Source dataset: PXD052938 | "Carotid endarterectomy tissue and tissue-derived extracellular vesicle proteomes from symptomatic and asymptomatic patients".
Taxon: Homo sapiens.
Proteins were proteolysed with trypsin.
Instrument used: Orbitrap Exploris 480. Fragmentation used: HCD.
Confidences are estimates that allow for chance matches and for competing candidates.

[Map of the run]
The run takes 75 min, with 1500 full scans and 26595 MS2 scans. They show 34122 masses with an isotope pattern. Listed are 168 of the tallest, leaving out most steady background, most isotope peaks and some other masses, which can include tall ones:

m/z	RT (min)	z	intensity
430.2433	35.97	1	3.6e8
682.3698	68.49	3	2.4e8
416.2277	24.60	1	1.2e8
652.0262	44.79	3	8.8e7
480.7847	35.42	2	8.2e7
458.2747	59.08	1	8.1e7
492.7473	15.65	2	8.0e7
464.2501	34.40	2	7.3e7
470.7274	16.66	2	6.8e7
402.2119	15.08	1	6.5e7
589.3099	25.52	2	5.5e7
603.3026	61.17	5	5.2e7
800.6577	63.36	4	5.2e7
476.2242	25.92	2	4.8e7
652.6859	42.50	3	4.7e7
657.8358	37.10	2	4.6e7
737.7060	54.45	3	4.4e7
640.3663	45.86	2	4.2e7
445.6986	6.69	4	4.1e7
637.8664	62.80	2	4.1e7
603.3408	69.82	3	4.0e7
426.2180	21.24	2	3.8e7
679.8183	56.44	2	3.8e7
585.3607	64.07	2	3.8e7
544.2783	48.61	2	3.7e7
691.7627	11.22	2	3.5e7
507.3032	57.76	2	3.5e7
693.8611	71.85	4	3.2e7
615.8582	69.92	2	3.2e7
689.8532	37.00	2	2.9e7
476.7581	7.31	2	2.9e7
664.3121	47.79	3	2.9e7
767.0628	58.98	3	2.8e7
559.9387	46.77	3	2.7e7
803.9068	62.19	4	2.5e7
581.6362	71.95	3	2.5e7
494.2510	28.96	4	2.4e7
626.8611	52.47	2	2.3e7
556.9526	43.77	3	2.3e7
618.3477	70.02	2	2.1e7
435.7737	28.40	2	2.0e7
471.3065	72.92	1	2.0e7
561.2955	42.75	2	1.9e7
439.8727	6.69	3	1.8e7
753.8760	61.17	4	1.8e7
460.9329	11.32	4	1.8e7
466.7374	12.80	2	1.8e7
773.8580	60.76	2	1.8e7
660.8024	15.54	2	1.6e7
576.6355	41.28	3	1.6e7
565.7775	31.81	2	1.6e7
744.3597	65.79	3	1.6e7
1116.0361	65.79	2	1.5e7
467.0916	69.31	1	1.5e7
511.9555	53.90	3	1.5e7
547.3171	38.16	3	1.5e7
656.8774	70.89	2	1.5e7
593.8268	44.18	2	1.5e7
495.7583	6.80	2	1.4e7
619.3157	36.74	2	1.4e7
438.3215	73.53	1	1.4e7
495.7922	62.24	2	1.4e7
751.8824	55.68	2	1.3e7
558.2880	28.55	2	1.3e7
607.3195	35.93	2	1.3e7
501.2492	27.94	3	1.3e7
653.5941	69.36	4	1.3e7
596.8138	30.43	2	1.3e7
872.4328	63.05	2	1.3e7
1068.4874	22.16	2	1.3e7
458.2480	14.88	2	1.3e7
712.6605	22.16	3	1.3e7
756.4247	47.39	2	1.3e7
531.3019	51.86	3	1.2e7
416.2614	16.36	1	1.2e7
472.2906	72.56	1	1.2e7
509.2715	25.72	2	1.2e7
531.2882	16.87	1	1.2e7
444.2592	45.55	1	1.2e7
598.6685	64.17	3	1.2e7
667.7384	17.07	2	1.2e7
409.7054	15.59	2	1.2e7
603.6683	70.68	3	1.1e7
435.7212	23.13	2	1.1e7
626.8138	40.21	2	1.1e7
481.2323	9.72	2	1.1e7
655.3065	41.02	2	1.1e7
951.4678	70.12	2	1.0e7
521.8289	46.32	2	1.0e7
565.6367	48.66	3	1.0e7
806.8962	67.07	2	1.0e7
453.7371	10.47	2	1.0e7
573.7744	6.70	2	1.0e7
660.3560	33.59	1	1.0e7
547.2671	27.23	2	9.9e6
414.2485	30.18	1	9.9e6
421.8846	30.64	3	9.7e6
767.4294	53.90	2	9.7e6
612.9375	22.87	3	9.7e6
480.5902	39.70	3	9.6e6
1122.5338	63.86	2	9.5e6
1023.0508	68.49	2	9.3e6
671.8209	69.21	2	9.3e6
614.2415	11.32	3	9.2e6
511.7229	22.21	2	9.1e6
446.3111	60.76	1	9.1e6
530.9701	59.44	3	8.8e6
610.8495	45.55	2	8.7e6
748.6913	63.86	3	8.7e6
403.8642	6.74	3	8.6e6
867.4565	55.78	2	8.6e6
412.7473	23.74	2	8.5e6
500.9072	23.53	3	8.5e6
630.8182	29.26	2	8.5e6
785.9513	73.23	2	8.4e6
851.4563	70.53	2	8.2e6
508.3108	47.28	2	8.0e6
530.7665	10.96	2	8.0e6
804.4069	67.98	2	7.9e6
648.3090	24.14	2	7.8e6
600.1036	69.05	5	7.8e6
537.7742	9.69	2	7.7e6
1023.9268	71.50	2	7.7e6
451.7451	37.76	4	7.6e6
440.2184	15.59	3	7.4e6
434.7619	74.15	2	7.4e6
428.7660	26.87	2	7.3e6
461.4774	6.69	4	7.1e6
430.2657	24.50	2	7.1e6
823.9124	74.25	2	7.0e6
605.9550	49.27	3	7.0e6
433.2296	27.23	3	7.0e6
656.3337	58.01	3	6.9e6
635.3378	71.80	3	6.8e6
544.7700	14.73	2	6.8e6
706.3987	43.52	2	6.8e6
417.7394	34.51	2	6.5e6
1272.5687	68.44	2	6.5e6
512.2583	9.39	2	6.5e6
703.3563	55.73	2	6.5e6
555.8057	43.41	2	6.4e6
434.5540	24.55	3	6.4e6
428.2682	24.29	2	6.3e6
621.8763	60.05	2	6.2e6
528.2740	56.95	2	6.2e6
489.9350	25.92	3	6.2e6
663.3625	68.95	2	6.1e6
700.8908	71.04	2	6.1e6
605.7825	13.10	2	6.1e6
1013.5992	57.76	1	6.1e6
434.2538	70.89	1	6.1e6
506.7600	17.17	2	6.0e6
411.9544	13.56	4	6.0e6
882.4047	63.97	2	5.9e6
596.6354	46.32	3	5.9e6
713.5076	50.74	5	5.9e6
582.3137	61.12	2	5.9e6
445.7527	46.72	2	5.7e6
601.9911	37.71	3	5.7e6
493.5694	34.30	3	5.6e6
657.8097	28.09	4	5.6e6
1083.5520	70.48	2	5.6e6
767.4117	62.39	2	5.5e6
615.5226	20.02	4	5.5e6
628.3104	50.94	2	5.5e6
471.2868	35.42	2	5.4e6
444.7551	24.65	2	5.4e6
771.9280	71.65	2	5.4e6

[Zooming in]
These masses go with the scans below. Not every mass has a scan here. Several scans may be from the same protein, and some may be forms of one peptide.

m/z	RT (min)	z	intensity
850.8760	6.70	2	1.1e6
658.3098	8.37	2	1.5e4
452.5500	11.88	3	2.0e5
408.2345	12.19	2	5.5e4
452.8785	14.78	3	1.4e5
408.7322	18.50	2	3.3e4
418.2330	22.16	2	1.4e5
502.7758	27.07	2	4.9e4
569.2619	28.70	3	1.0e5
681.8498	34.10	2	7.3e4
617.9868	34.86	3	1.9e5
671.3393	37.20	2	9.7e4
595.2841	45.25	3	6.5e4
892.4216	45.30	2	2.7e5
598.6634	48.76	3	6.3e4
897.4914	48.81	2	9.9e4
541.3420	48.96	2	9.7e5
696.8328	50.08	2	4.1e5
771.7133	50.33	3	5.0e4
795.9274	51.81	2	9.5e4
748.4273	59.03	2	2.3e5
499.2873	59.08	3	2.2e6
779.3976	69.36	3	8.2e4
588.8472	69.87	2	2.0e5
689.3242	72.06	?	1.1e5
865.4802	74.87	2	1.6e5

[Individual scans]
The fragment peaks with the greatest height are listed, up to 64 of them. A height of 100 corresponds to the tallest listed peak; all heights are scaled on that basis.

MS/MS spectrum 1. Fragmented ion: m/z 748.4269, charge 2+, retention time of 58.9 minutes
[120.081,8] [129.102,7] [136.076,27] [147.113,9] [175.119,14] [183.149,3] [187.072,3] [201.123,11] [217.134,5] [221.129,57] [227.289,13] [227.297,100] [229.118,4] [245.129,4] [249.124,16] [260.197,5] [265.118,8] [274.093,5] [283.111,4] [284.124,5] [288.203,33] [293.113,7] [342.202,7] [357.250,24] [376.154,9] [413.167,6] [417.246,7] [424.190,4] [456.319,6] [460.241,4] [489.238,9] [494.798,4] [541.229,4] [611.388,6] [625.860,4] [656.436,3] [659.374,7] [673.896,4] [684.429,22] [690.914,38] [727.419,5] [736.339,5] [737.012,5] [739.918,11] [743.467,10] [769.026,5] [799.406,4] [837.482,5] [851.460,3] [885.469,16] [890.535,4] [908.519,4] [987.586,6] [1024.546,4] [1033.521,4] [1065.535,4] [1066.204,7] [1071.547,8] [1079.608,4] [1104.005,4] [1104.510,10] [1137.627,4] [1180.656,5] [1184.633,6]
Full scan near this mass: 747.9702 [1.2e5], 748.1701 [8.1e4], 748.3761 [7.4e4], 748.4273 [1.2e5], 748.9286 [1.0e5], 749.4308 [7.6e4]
Labelled peaks:
ion	m/z
y1 +R	175.119
y2 +L	288.203
y3 +E	417.246
y5 +LE	659.374
y7 +PE	885.469
y11 2+	690.914
b2 +DI	229.118
b3 +L	342.202
b5 +LR	611.388
b7 +PE	837.482
b9 +LE	1079.608
y8-NH3	1024.546
y9-NH3	1137.627
y10-NH3 2+	625.860
a2	201.123
p-NH3 2+	739.918
Assignment: DILLRPELEELR [99%]
Protein: NADH-cytochrome b5 reductase 3 (CYB5R3, P00387)

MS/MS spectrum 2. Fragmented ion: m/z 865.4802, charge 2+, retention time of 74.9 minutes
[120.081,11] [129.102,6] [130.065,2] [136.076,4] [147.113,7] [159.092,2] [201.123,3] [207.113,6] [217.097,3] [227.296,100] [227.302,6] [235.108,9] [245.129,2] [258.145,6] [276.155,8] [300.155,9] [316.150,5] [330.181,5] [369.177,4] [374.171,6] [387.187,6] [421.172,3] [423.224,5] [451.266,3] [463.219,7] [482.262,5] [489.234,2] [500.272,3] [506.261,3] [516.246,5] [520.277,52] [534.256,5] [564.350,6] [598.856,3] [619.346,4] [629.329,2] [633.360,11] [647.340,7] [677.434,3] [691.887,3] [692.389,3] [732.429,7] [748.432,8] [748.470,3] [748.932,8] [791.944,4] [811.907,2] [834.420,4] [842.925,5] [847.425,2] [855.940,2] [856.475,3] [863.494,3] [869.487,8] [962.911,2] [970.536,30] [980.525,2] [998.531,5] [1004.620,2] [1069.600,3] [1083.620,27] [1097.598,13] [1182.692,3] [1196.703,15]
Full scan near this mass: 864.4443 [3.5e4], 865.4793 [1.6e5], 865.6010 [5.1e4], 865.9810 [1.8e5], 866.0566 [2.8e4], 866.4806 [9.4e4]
Labelled peaks:
ion	m/z
y1 +K	147.113
y2 +E	276.155
y3 +F	423.224
y4 +P	520.277
y5 +L	633.360
y6 +V	732.429
y7 +H	869.487
y8 +T	970.536
y9 +I	1083.620
y10 +L	1196.703
y10 2+	598.856
y12 2+ +DA	691.887
y13 2+ +L	748.432
y14 2+ +S	791.944
b2 +FS	235.108
b4 +LD	463.219
b5 +A	534.256
b6 +L	647.340
b9 +ITH	998.531
b10 +V	1097.598
y1-H2O	129.102
y2-H2O	258.145
b2-H2O	217.097
b3-H2O	330.181
b5-H2O	516.246
b6-H2O	629.329
b9-H2O	980.525
a2	207.113
a5	506.261
a6	619.346
a10	1069.600
p-H2O 2+	856.475
internal SL	201.123
internal PF	245.129
internal LDA	300.155
internal SLD	316.150
internal PFE	374.171
internal SLDA	387.187
internal ITHV	451.266
immonium F	120.081
y12 2+ 13C	692.389
y13 2+ 13C	748.932
Assignment: FSLDALITHVLPFEK [99%]
Protein: All-trans-retinol dehydrogenase [NAD(+)] ADH1B (ADH1B, P00325) (or a close relative)

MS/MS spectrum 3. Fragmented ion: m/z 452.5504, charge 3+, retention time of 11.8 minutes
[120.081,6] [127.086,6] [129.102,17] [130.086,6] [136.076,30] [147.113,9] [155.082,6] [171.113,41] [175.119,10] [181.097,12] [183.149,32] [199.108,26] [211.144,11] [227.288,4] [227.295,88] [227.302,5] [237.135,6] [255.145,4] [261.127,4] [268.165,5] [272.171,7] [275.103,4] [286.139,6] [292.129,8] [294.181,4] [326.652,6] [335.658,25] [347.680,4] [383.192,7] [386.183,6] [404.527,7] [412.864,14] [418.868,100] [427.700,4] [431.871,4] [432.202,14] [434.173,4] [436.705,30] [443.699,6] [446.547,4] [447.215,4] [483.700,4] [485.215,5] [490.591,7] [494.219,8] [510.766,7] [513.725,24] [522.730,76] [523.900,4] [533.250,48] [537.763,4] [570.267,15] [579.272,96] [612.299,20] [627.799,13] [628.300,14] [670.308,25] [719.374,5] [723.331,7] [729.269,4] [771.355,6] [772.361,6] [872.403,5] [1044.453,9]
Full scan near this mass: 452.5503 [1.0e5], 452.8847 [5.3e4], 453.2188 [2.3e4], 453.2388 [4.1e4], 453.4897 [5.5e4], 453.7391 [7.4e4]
Labelled peaks:
ion	m/z
y1 +R	175.119
y2 +P	272.171
y3 +C(+57.02)	432.202
y4 +T	533.250
y5 +H	670.308
y5 2+	335.658
y6 +T	771.355
y6 2+	386.183
y7 +T	872.403
y7 2+	436.705
y8 2+ +D	494.219
y9 +G	1044.453
y9 2+	522.730
y10 2+ +L	579.272
y11 2+ +P	627.799
y11 3+	418.868
b2 +TP	199.108
y2-NH3	255.145
y5-H2O 2+	326.652
y7-H2O 2+	427.700
y8-H2O 2+	485.215
y9-H2O 2+	513.725
y10-H2O 2+	570.267
b2-H2O	181.097
b3-H2O	294.181
a2	171.113
p-H2O 3+	446.547
internal PL-CO	183.149
internal PL	211.144
internal PLG	268.165
internal LGD	286.139
internal PLGD	383.192
y11 2+ 13C	628.300
Assignment: TPLGDTTHTC(+57.02)PR [99%]
Protein: Immunoglobulin heavy constant gamma 3 (IGHG3, P01860)

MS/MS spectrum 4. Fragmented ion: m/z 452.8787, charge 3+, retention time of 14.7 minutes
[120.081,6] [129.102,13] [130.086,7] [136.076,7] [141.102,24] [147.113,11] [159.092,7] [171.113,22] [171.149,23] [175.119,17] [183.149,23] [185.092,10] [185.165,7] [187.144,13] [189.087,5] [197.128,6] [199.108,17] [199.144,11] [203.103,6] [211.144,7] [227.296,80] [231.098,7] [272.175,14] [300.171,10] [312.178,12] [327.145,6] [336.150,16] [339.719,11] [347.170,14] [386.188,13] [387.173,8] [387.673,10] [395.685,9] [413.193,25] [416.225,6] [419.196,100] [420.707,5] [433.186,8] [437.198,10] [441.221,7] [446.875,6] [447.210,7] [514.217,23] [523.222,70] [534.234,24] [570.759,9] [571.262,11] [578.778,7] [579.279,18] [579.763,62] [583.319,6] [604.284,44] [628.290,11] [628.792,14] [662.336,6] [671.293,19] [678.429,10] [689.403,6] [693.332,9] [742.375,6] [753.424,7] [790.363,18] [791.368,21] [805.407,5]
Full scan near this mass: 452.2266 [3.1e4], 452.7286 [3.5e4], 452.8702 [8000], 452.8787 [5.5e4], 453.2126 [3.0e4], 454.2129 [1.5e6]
Labelled peaks: nothing assigned
Assignment: unidentified

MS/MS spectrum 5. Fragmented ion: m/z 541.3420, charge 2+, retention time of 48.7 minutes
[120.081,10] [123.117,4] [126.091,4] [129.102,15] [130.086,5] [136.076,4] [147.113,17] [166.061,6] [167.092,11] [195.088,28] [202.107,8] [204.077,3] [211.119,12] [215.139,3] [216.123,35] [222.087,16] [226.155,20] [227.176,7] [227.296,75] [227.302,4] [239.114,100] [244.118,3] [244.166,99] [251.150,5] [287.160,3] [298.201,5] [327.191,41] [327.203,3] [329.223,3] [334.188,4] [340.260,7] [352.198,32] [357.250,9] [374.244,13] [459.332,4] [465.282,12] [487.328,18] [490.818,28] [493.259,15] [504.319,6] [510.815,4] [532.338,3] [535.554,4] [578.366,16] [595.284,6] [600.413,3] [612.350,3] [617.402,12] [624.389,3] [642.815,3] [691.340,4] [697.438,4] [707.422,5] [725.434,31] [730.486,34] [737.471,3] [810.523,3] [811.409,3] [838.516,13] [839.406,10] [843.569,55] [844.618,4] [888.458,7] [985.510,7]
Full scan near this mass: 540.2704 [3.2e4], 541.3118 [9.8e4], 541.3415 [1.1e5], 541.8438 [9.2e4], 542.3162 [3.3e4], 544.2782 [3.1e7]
Labelled peaks:
ion	m/z
y1 +K	147.113
y2 +P	244.166
y3 +L	357.250
y4 +F	504.319
y5 +L	617.402
y6 +L	730.486
y7 +I	843.569
y8 2+ +H	490.818
b2 +TH	239.114
b3 +I	352.198
b4 +L	465.282
b5 +L	578.366
b6 +F	725.434
b7 +L	838.516
y1-H2O	129.102
y1-NH3	130.086
y2-H2O	226.155
b3-H2O	334.188
b6-H2O	707.422
a2	211.119
a6	697.438
a7	810.523
p-H2O 2+	532.338
internal IL	227.176
internal HI	251.150
internal ILL	340.260
internal LLF	374.244
internal ILLF	487.328
immonium F	120.081
Assignment: THILLFLPK [99%]
Protein: Protein disulfide-isomerase (P4HB, P07237)

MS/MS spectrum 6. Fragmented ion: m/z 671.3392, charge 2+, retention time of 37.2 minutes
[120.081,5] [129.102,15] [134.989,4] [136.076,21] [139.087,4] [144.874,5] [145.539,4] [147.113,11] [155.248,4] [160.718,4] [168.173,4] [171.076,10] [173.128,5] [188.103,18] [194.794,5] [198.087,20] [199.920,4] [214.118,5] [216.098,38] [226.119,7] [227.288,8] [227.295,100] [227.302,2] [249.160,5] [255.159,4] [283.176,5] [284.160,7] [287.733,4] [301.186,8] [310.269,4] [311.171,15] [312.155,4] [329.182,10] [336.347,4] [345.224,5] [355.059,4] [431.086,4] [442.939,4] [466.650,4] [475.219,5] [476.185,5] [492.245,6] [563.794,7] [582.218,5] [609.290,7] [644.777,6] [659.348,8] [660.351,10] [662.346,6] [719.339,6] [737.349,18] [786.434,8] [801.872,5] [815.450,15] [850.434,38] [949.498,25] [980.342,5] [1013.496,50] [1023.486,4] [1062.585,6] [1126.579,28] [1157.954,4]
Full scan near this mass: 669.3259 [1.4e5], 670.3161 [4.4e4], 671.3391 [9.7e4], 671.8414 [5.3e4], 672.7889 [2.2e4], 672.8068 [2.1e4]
Labelled peaks:
ion	m/z
y1 +K	147.113
y5	609.290
y6 +Q	737.349
y7 +L	850.434
y8 +Y	1013.496
y9 +L	1126.579
y9 2+	563.794
b2 +NT	216.098
b3 +L	329.182
b4 +Y	492.245
y1-H2O	129.102
y6-H2O	719.339
y7-CH4SO	786.434
y8-CH4SO	949.498
y9-CH4SO	1062.585
b2-H2O	198.087
b3-H2O	311.171
b3-NH3	312.155
b4-NH3	475.219
a2	188.103
a3	301.186
immonium Y	136.076
Assignment: NTLYLQM(+15.99)N(+0.98)SLK [90%]
Protein: Immunoglobulin heavy variable 3-15 (IGHV3-15, A0A0B4J1V0)

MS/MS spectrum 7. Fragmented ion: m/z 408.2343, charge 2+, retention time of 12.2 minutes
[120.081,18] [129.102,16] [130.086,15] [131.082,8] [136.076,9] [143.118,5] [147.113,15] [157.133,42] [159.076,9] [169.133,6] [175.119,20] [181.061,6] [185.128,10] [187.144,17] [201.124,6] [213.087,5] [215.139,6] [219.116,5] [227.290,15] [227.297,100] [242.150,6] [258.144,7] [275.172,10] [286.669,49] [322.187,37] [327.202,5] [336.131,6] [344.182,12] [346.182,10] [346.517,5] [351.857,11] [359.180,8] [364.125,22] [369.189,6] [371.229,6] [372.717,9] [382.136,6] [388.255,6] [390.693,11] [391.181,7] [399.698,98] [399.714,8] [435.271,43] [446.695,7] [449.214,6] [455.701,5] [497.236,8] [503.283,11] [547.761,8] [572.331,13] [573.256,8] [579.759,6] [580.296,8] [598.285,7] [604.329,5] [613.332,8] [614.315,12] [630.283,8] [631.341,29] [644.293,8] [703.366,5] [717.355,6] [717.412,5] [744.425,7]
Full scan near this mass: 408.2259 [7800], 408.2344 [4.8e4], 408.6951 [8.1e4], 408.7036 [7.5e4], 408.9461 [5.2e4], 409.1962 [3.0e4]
Labelled peaks:
ion	m/z
y1 +K	147.113
y2 +Q	275.172
y3 +I	388.255
y4 +D	503.283
y5 +Q	631.341
y6 +L	744.425
y6 2+	372.717
b2 +AL	185.128
y1-H2O	129.102
y1-NH3	130.086
y2-NH3	258.144
y3-NH3	371.229
y5-H2O	613.332
y5-NH3	614.315
a2	157.133
Assignment: ALQDIQK [99%]
Protein: Early endosome antigen 1 (EEA1, Q15075)

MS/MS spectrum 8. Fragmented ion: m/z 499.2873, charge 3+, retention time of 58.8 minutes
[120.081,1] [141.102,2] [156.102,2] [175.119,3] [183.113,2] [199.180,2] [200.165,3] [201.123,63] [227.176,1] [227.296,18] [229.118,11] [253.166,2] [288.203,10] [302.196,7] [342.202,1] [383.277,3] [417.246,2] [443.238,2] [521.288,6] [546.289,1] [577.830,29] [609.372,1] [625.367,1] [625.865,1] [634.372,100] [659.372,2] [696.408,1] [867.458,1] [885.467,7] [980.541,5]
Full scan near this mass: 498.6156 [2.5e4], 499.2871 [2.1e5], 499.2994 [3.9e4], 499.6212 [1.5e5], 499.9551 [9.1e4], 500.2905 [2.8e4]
The same neutral mass as scan 1, at another charge and at about the same time. Shared peaks include scan 1's b2, b3, y1, y2, y3, y5 and y7.
Labelled peaks:
ion	m/z
y1 +R	175.119
y2 +L	288.203
y3 +E	417.246
y4 +E	546.289
y5 +L	659.372
y7 +PE	885.467
y7 2+	443.238
y8 2+ +R	521.288
y9 2+ +L	577.830
y10 2+ +L	634.372
b2 +DI	229.118
b3 +L	342.202
y7-H2O	867.458
y10-H2O 2+	625.367
y10-NH3 2+	625.865
a2	201.123
internal IL-CO	199.180
internal IL	227.176
internal LLR	383.277
Assignment: DILLRPELEELR [99%]
Protein: NADH-cytochrome b5 reductase 3 (CYB5R3, P00387)

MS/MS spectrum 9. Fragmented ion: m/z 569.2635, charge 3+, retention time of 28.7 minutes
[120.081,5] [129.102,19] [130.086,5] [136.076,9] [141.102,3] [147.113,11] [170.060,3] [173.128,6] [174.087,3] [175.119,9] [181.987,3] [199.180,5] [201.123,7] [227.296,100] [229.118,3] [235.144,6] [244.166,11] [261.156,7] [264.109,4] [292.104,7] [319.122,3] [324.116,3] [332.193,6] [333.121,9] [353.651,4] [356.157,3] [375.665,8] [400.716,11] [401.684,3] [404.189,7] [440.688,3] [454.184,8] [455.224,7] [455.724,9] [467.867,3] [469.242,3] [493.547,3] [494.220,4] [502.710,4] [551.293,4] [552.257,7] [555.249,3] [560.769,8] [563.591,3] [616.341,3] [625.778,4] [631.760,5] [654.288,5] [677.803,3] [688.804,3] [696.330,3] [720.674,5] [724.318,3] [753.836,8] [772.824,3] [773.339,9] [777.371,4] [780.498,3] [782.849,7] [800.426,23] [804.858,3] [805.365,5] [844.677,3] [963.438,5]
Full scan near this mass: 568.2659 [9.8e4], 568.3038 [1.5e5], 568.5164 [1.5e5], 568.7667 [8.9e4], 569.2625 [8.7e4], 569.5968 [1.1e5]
Labelled peaks: nothing assigned
Assignment: no peptide assigned

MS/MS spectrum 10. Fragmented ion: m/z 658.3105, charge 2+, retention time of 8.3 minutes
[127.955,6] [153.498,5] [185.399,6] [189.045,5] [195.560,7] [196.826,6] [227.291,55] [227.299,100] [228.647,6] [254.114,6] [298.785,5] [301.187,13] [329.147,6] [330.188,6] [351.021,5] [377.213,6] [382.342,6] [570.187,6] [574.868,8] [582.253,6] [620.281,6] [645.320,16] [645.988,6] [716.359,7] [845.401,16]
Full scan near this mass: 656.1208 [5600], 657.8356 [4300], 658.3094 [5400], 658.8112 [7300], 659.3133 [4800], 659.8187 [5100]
Labelled peaks:
ion	m/z
y3 +PGK	301.187
y7	645.320
y8 +A	716.359
y9 +E	845.401
b3-H2O	254.114
b6-H2O	582.253
Assignment: EAAAQEAGADTPGK [90%]
Protein: Formin-like protein 1 (FMNL1, O95466)

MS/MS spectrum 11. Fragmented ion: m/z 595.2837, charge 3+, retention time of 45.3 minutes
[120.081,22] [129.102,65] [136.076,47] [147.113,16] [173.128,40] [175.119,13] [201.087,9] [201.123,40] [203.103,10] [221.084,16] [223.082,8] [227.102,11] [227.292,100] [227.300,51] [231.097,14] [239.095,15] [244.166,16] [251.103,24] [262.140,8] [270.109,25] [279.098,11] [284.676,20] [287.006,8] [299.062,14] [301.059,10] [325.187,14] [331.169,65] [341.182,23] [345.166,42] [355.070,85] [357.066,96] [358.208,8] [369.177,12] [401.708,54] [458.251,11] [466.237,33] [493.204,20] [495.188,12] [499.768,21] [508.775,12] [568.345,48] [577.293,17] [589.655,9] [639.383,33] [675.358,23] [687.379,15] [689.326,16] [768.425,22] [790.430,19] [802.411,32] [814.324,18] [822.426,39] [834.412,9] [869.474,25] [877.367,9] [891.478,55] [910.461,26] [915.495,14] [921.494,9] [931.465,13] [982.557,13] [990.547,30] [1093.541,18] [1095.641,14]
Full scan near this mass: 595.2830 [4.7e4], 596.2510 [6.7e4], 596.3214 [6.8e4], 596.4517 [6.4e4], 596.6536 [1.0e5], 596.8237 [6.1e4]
Labelled peaks:
ion	m/z
y1 +R	175.119
y6	687.379
y7 +M(+15.99)	834.412
y8 +P	931.465
y8 2+	466.237
immonium Y	136.076
Assignment: SM(+15.99)LEVNYPM(+15.99)ENGIVR [90%]
Protein: Actin-related protein 2 (ACTR2, P61160)

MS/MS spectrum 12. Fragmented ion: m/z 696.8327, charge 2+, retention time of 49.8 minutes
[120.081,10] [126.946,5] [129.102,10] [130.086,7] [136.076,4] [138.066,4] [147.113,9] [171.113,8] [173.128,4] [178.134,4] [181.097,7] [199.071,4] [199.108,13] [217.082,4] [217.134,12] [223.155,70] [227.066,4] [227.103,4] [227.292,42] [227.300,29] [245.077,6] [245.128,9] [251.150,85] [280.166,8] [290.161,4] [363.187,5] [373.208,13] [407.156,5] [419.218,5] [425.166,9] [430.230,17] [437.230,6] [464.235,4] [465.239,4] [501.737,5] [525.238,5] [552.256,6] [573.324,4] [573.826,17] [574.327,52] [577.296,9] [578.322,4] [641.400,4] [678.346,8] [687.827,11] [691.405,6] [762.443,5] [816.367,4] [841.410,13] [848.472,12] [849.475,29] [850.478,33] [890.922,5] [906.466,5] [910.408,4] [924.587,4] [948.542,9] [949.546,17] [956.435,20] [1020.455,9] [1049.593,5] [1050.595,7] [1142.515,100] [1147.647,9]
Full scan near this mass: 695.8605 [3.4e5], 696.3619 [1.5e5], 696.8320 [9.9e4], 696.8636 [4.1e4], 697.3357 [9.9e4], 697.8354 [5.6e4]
Labelled peaks:
ion	m/z
y1 +K	147.113
y3 +PE	373.208
y4 +G	430.230
y5 +F	577.296
y6 +T	678.346
y7 +Y	841.410
y8 +D	956.435
y9 +W	1142.515
b2 +HL	251.150
b3 +W	437.230
b4 +D	552.256
b6 +YT	816.367
b8 +FG	1020.455
y1-H2O	129.102
y1-NH3	130.086
b3-H2O	419.218
a2	223.155
p-H2O 2+	687.827
internal PE-CO	199.108
internal PE	227.103
immonium F	120.081
immonium Y	136.076
Assignment: HLWDYTFGPEK [99%]
Protein: Actin-related protein 2 (ACTR2, P61160)

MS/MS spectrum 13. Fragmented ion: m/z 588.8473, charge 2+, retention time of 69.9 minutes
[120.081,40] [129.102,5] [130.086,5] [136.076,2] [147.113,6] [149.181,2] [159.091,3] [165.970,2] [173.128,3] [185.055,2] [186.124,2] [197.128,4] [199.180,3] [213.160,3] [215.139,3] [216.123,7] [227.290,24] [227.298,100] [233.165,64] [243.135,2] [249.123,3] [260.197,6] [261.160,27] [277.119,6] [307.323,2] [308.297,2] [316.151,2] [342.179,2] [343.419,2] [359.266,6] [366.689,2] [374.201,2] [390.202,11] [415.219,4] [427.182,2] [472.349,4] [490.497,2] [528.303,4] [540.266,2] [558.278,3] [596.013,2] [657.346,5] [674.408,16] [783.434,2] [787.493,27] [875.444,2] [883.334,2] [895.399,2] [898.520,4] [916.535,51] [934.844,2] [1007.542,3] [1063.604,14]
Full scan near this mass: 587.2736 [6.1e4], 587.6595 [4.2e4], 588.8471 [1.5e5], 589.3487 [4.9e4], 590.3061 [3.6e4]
Labelled peaks:
ion	m/z
y1 +K	147.113
y2 +I	260.197
y3 +V	359.266
y4 +I	472.349
y6 +SD	674.408
y7 +I	787.493
y8 +E	916.535
y9 +F	1063.604
b2 +LF	261.160
b3 +E	390.202
y1-H2O	129.102
y1-NH3	130.086
y8-H2O	898.520
a2	233.165
internal IV	213.160
internal EI-CO	215.139
internal EI	243.135
internal FE-CO	249.123
internal FE	277.119
internal ISD	316.151
internal SDIV	415.219
immonium F	120.081
Assignment: LFEISDIVIK [99%]
Protein: Phenylalanine--tRNA ligase beta subunit (FARSB, Q9NSD9)

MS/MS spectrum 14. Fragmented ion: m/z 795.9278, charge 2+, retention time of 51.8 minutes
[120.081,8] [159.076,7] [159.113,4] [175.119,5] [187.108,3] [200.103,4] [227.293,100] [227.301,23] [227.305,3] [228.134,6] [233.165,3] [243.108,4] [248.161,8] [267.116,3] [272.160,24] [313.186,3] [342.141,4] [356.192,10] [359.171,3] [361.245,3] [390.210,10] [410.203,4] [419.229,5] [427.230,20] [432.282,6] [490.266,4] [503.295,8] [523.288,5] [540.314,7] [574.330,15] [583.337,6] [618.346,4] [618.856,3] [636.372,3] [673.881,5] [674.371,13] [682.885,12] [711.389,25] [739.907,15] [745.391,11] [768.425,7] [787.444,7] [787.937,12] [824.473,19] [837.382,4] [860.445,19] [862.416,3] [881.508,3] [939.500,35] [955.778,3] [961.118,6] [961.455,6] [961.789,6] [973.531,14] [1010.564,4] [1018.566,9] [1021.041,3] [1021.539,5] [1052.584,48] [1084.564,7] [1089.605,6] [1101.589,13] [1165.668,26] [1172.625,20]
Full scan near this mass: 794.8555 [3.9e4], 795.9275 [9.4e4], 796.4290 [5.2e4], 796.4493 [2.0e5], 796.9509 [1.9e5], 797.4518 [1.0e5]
Labelled peaks:
ion	m/z
y2 +TK	248.161
y3 +I	361.245
y4 +A	432.282
y6 +GE	618.346
y8 +NQ	860.445
y9 +L	973.531
y10 +Q	1101.589
y11 +A	1172.625
b2 +SA	159.076
b3 +L	272.160
b4 +F	419.229
b5 +A	490.266
y10-NH3	1084.564
internal AQL	313.186
immonium F	120.081
Assignment: SALFAQLNQGEAITK [99%]
Protein: Adenylyl cyclase-associated protein 2 (CAP2, P40123)
Apparently also in the isolation window: LNQALLDLHALGSAR [z=2] - y1 175.119, b2 228.134, b3 356.192, y4 390.210, b4 427.230, y5 503.295, b5 540.314, y6 574.330, y7 711.389, b7 768.425, y8 824.473, b8 881.508, y9 939.500, b9 1018.566, y10 1052.584, b10 1089.605, y11 1165.668

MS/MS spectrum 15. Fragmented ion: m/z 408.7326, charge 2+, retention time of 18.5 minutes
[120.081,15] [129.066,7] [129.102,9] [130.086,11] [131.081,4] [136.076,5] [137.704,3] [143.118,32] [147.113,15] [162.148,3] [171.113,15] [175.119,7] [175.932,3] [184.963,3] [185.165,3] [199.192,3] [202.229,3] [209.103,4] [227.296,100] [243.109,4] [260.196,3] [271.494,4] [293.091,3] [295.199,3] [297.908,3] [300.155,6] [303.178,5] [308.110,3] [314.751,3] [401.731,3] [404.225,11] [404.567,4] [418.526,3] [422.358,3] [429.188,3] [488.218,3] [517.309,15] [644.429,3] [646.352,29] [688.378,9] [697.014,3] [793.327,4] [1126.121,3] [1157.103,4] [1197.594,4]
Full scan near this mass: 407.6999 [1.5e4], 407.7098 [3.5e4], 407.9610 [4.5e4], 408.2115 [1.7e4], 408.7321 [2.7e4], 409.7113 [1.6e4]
Labelled peaks:
ion	m/z
y1 +R	175.119
y2 +Q	303.178
y3 +T	404.225
y4 +L	517.309
y5 +E	646.352
b2 +GL	171.113
b3 +E	300.155
a2	143.118
Assignment: GLELTQR [99%]
Protein: Formin-like protein 1 (FMNL1, O95466)

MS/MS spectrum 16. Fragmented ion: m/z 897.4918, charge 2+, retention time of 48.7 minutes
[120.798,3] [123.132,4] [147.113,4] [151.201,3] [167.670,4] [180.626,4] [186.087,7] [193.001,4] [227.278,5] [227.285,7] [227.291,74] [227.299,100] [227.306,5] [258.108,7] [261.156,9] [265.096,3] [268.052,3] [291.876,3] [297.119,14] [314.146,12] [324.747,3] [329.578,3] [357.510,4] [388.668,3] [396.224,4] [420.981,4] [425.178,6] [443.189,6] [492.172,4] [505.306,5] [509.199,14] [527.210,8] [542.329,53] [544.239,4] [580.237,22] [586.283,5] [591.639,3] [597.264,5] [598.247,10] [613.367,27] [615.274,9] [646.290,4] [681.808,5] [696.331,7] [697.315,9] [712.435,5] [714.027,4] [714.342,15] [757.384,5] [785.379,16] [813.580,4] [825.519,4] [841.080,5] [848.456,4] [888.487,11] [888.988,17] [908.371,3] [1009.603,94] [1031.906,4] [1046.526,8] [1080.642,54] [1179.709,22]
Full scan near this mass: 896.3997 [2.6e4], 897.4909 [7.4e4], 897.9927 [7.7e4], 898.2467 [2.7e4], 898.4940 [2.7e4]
Labelled peaks:
ion	m/z
y1 +K	147.113
y2 +N	261.156
y5 +PAL	542.329
y6 +A	613.367
y7 +V	712.435
y8 +L	825.519
y10 +PS	1009.603
y10 2+	505.306
y11 +A	1080.642
y12 +V	1179.709
b2 +QG	186.087
b3 +Q	314.146
b4 +E	443.189
b5 +T	544.239
b6 +A	615.274
b7 +V	714.342
b8 +A	785.379
b3-NH3	297.119
b4-H2O	425.178
b5-NH3	527.210
b6-H2O	597.264
b6-NH3	598.247
b7-H2O	696.331
b7-NH3	697.315
a8	757.384
p-H2O 2+	888.487
internal QE	258.108
internal PALN	396.224
p-H2O 2+ 13C	888.988
Assignment: QGQETAVAPSLVAPALNK [99%]
Protein: Microtubule-associated protein RP/EB family member 1 (MAPRE1, Q15691)

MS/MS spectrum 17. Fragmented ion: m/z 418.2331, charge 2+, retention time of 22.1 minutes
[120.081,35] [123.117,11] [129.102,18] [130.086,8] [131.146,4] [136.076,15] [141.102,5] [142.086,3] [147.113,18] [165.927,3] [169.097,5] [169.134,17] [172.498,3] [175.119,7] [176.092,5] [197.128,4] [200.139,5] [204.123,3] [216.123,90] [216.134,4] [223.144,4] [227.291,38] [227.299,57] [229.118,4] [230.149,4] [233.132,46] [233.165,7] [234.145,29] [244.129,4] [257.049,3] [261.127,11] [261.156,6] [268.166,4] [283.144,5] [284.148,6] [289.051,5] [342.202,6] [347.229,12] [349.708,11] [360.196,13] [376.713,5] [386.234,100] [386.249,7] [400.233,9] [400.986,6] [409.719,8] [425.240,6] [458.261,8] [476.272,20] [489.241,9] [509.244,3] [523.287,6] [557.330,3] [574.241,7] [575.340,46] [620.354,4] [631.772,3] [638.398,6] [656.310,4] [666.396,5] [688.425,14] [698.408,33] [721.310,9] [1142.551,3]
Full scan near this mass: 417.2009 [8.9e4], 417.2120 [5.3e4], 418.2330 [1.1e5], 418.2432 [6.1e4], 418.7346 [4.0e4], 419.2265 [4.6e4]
Labelled peaks:
ion	m/z
y1 +K	147.113
y2 +S	234.145
y3 +L	347.229
y4 +E	476.272
y5 +V	575.340
y6 +L	688.425
b2 +M(+15.99)L	261.127
b3 +V	360.196
b4 +E	489.241
y1-H2O	129.102
y1-NH3	130.086
y2-H2O	216.134
y4-H2O	458.261
y5-H2O	557.330
b2-CH4SO	197.128
b4-CH4SO	425.240
a2	233.132
p-CH4SO 2+	386.234
p-NH3 2+	409.719
internal LVE	342.202
Assignment: M(+15.99)LVELSK [99%]
Protein: T-complex protein 1 subunit delta (CCT4, P50991)

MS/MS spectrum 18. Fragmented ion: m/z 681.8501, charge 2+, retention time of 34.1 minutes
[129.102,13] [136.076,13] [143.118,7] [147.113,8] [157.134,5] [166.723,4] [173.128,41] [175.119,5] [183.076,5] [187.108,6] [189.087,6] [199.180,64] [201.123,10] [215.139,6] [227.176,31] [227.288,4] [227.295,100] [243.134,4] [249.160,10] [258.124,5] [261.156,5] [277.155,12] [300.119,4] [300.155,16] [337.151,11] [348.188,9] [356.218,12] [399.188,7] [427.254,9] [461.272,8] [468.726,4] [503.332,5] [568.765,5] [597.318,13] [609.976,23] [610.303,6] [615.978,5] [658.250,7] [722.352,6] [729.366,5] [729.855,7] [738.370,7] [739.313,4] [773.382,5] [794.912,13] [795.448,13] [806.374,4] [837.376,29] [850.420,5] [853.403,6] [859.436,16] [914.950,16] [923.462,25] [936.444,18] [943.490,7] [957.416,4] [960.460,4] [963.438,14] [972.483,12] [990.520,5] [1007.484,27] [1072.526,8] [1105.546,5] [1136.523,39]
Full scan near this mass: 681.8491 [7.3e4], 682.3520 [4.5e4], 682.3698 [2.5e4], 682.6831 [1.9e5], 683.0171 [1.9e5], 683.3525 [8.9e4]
Labelled peaks:
ion	m/z
y1 +K	147.113
y2 +N	261.156
y3 +S	348.188
y4 +L	461.272
y6 +NM(+15.99)	722.352
y7 +D	837.376
y8 +V	936.444
y8 2+	468.726
y9 +A	1007.484
y10 +E	1136.523
y10 2+	568.765
b2 +LI	227.176
b3 +E	356.218
b4 +A	427.254
y1-H2O	129.102
y7-CH4SO	773.382
y9-CH4SO	943.490
y10-CH4SO	1072.526
b7-NH3	738.370
a2	199.180
internal EAV	300.155
Assignment: LIEAVDNM(+15.99)LSNK [99%]
Protein: EH domain-containing protein 4 (EHD4, Q9H223)

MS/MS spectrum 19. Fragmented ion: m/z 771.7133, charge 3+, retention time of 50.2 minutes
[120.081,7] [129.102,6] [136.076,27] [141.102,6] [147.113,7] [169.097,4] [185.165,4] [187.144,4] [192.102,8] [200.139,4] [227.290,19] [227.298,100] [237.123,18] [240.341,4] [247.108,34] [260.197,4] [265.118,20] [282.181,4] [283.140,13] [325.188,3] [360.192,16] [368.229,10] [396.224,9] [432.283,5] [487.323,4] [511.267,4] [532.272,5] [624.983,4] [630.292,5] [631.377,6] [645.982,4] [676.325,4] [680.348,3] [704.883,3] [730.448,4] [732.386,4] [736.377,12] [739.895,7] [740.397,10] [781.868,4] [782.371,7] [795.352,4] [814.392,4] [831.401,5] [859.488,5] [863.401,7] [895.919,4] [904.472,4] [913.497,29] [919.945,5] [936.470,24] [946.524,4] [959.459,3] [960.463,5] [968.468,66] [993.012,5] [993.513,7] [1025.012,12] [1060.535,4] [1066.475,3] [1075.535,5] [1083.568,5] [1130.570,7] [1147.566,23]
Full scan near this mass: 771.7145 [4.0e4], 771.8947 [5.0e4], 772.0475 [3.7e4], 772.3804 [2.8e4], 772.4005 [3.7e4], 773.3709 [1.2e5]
Labelled peaks:
ion	m/z
y1 +K	147.113
y4 +TLA	432.283
y6 +AQ	631.377
y7 +V	730.448
y8 +E	859.488
y9 +S	946.524
y15 2+	781.868
y16 2+ +Y	863.401
y17 2+ +L	919.945
y18 2+ +P	968.468
y18 3+	645.982
y19 2+ +L	1025.012
y20 2+ +T	1075.535
b2 +YT	265.118
y1-H2O	129.102
y2-H2O	200.139
y16-CH4SO 2+	831.401
y18-CH4SO 2+	936.470
y18-H2O 2+	959.459
y19-CH4SO 2+	993.012
b2-H2O	247.108
b3-H2O	360.192
a2	237.123
internal PLYH	511.267
immonium Y	136.076
y15 2+ 13C	782.371
y19-CH4SO 2+ 13C	993.513
Assignment: YTLPLYHAM(+15.99)M(+15.99)GGSEVAQTLAK [99%]
Protein: Aminopeptidase B (RNPEP, Q9H4A4)
Apparently also in the isolation window: APNISM(+15.99)PDVDLNLK [z=2] - b2 169.097, y2 260.197, b3 283.140, b4 396.224, y4 487.323, b6 630.292, y8 913.497, y9 1060.535, y10 1147.566

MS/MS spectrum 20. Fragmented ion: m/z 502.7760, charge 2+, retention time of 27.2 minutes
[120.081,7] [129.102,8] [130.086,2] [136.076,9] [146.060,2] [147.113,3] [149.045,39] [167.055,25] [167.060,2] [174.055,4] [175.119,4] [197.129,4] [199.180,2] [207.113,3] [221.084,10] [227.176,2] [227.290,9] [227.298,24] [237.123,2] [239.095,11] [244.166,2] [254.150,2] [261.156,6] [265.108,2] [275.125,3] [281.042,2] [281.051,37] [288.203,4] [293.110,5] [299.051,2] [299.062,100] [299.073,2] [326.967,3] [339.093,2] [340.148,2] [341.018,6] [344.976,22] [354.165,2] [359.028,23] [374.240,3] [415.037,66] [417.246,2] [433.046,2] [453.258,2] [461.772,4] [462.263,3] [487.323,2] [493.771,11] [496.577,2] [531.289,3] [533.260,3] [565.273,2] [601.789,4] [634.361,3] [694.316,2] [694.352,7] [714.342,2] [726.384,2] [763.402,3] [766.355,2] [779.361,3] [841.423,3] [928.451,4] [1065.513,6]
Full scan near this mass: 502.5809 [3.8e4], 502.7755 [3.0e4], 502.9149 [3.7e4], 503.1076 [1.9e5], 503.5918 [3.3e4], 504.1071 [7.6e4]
Labelled peaks:
ion	m/z
y1 +K	147.113
y2 +N	261.156
y3 +L	374.240
y4 +I	487.323
y4 2+	244.166
y5 +M(+15.99)	634.361
y6 +E	763.402
y1-H2O	129.102
y1-NH3	130.086
b3-NH3	354.165
b6-H2O	726.384
p-H2O 2+	493.771
Assignment: QLEM(+15.99)ILNK [90%]
Protein: Aldo-keto reductase family 1 member C3 (AKR1C3, P42330) (or a close relative)

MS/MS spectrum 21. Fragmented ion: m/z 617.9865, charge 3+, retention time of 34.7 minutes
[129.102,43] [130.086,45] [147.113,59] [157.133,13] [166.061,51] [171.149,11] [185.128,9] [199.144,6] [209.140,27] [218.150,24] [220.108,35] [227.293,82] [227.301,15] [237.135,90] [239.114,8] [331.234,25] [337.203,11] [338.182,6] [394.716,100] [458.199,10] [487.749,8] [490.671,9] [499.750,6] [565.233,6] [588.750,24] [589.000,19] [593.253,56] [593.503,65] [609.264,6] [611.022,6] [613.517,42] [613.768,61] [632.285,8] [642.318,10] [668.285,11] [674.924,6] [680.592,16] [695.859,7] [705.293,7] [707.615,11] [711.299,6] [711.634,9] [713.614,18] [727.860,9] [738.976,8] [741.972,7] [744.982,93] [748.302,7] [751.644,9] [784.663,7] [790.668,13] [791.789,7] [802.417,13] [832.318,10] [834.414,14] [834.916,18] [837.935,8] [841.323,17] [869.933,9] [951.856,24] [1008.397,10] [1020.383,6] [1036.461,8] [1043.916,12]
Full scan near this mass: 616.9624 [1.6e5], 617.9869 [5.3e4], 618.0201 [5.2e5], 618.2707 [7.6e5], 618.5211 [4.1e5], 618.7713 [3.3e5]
Labelled peaks:
ion	m/z
y1 +K	147.113
y2 +A	218.150
y3 +L	331.234
y12 2+	727.860
y14 2+ +NV	834.414
y15 2+ +A	869.933
b2 +LA	185.128
y1-H2O	129.102
y1-NH3	130.086
y12-CH4SO 2+	695.859
y14-CH4SO 2+	802.417
y15-CH4SO 2+	837.935
a2	157.133
y14 2+ 13C	834.916
Assignment: LANVM(+15.99)M(+15.99)GPYRQDLLAK [90%]
Protein: Vinculin (VCL, P18206)

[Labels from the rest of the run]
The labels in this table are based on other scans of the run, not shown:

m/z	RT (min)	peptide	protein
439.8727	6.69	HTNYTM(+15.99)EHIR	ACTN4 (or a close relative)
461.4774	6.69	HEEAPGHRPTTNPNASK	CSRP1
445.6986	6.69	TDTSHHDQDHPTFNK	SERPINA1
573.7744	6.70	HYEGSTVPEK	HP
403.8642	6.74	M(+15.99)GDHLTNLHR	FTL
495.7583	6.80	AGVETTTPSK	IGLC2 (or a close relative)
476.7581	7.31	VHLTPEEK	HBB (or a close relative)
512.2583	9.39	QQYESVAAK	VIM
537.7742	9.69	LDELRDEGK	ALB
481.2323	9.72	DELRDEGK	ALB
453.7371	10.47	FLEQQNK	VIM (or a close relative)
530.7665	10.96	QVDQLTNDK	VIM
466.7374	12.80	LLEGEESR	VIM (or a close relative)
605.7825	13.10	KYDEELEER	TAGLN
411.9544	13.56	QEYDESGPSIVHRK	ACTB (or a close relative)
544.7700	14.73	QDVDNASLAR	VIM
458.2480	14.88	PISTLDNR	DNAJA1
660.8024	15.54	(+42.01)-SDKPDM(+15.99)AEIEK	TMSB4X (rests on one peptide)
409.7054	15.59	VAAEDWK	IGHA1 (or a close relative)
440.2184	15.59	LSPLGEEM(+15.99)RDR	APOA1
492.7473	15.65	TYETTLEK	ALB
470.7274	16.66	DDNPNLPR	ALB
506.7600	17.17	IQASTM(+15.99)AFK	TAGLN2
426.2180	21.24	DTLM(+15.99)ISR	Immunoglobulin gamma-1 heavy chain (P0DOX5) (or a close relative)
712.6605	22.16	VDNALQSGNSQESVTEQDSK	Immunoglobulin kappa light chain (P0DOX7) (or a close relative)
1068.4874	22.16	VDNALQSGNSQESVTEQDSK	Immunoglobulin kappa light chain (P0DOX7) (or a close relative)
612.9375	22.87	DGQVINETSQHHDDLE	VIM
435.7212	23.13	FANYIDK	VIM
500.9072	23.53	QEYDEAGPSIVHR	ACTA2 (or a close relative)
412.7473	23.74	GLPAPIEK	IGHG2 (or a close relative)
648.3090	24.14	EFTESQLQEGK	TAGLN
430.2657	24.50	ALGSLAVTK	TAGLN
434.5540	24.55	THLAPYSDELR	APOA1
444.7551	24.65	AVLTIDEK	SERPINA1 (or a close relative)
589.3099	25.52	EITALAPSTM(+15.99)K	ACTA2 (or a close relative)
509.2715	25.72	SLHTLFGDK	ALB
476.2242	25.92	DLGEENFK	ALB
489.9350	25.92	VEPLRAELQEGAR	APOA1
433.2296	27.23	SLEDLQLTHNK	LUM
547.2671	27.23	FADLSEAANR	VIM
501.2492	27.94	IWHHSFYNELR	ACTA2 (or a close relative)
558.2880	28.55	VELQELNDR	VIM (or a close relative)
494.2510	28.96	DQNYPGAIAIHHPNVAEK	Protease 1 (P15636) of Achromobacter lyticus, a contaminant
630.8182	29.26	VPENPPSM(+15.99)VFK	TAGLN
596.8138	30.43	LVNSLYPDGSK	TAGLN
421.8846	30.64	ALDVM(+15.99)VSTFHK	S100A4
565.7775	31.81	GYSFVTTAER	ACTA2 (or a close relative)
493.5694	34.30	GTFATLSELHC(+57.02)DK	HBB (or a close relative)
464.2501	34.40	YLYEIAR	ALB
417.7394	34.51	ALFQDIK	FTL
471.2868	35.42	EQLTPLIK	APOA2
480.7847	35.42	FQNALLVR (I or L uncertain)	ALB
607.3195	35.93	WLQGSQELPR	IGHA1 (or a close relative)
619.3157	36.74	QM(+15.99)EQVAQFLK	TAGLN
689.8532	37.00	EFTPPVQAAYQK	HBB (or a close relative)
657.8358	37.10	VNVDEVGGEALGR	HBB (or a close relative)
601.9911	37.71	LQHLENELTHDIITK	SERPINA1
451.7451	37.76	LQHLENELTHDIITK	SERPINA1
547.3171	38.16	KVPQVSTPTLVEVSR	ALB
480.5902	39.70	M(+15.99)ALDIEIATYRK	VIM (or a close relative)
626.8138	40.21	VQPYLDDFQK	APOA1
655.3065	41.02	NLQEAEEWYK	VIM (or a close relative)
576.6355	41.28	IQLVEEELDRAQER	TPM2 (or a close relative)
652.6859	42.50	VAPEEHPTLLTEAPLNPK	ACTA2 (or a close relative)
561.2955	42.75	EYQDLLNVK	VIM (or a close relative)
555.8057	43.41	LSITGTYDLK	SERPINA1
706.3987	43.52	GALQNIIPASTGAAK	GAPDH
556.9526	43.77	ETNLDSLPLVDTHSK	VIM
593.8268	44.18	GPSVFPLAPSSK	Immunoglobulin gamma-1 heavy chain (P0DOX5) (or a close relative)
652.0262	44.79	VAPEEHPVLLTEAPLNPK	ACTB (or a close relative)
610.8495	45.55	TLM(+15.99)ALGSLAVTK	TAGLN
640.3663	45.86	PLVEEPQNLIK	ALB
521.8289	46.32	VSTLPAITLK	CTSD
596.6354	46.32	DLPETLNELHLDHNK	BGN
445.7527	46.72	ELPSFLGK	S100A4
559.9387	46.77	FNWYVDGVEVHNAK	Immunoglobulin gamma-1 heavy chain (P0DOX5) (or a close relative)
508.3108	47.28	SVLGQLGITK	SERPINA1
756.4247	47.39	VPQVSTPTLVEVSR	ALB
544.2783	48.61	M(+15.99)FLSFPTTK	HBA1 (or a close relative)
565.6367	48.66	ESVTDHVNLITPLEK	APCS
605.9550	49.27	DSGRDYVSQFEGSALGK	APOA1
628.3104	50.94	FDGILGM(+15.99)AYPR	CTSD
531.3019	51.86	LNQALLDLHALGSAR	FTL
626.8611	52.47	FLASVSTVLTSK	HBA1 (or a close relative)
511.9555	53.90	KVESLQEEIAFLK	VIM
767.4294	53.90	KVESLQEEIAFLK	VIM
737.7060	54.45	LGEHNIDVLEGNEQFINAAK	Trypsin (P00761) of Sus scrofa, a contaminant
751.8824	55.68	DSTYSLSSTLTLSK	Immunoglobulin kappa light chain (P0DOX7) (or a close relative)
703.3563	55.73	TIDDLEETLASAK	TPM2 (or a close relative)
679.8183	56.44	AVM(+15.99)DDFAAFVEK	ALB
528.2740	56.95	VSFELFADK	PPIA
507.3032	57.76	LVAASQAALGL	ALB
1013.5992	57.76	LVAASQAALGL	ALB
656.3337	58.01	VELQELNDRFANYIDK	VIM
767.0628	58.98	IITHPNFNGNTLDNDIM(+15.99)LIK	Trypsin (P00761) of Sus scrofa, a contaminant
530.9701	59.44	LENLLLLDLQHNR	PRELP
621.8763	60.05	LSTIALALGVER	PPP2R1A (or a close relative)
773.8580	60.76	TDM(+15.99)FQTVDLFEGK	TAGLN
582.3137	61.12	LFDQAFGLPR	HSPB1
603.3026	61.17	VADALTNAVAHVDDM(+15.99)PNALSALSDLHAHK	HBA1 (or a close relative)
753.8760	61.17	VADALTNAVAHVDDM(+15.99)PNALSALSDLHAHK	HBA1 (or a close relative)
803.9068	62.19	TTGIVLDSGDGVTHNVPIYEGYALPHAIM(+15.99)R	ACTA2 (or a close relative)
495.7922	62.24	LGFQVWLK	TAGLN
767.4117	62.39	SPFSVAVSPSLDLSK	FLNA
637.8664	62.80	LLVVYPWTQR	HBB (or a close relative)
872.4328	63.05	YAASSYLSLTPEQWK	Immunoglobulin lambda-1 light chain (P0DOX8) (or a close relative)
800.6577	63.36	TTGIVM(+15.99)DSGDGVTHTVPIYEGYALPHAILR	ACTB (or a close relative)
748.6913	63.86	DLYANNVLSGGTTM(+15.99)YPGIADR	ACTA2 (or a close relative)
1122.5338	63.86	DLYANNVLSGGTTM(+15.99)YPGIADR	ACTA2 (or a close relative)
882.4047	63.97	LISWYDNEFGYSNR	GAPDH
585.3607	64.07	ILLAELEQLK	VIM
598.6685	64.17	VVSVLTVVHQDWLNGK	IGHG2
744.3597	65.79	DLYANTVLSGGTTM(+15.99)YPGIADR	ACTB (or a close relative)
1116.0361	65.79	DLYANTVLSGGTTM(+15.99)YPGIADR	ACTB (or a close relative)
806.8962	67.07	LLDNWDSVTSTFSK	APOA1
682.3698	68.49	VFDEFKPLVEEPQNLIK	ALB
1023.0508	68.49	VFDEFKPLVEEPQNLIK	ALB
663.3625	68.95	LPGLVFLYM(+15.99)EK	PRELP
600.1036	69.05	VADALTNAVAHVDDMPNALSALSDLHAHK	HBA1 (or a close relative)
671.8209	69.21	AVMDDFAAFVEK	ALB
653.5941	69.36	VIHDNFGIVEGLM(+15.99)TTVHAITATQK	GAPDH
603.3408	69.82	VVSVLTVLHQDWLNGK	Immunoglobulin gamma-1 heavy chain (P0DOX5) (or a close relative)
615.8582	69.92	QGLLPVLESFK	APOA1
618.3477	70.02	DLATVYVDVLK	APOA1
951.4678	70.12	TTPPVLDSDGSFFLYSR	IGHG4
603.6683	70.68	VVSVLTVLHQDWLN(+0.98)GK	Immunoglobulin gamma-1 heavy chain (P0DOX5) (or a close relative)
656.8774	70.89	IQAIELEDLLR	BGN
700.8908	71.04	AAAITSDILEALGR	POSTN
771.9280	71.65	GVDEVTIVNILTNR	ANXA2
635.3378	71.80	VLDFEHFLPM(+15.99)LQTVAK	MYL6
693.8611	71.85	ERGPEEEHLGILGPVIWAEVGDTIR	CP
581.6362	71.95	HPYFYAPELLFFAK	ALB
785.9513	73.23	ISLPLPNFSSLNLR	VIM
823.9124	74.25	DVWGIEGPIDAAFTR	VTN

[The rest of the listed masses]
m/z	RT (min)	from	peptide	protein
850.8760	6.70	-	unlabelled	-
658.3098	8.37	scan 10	EAAAQEAGADTPGK	FMNL1
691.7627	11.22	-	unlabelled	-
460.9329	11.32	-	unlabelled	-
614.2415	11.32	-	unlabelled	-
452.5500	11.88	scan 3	TPLGDTTHTC(+57.02)PR	IGHG3
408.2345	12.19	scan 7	ALQDIQK	EEA1
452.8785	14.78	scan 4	unlabelled	-
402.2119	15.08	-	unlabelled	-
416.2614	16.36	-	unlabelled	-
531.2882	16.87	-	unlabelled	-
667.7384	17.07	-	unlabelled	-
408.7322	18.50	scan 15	GLELTQR	FMNL1
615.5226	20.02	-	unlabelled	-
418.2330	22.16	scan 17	M(+15.99)LVELSK	CCT4
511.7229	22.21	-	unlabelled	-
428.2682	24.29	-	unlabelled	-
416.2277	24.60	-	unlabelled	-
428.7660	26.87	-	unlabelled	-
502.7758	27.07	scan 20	QLEM(+15.99)ILNK	AKR1C3 (or a close relative)
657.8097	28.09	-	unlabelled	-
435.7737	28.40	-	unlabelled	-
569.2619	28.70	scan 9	unlabelled	-
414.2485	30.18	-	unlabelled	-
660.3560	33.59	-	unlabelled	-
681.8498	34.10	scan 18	LIEAVDNM(+15.99)LSNK	EHD4
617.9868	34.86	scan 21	LANVM(+15.99)M(+15.99)GPYRQDLLAK	VCL
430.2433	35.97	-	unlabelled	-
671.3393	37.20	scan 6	NTLYLQM(+15.99)N(+0.98)SLK	IGHV3-15
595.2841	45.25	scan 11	SM(+15.99)LEVNYPM(+15.99)ENGIVR	ACTR2
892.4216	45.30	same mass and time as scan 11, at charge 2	SM(+15.99)LEVNYPM(+15.99)ENGIVR	ACTR2
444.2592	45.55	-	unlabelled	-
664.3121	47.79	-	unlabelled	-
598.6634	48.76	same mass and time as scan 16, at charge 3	QGQETAVAPSLVAPALNK	MAPRE1
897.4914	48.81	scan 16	QGQETAVAPSLVAPALNK	MAPRE1
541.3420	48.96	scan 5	THILLFLPK	P4HB
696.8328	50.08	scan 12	HLWDYTFGPEK	ACTR2
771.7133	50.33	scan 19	YTLPLYHAM(+15.99)M(+15.99)GGSEVAQTLAK	RNPEP
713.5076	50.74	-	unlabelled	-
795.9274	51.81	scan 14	SALFAQLNQGEAITK	CAP2
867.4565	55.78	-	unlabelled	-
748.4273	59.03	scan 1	DILLRPELEELR	CYB5R3
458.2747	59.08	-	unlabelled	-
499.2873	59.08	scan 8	DILLRPELEELR	CYB5R3
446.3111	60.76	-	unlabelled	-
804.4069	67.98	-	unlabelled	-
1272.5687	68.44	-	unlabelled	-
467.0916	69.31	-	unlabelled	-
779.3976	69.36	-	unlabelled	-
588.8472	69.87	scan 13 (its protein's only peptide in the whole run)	LFEISDIVIK	FARSB (rests on one peptide)
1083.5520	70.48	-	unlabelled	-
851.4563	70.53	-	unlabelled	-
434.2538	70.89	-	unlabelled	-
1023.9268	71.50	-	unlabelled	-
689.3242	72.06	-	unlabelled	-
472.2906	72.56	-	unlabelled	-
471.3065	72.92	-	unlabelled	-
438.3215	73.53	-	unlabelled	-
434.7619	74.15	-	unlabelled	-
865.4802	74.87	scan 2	FSLDALITHVLPFEK	ADH1B (or a close relative)

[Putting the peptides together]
- Scans 10 and 15: 2 peptides of Formin-like protein 1 (FMNL1, O95466). These scans cover residues 925-931 and 1010-1023 of its 1100 residues.
- Scans 11 and 12: 2 peptides of Actin-related protein 2 (ACTR2, P61160). These scans cover residues 66-80 and 87-97 of its 394 residues.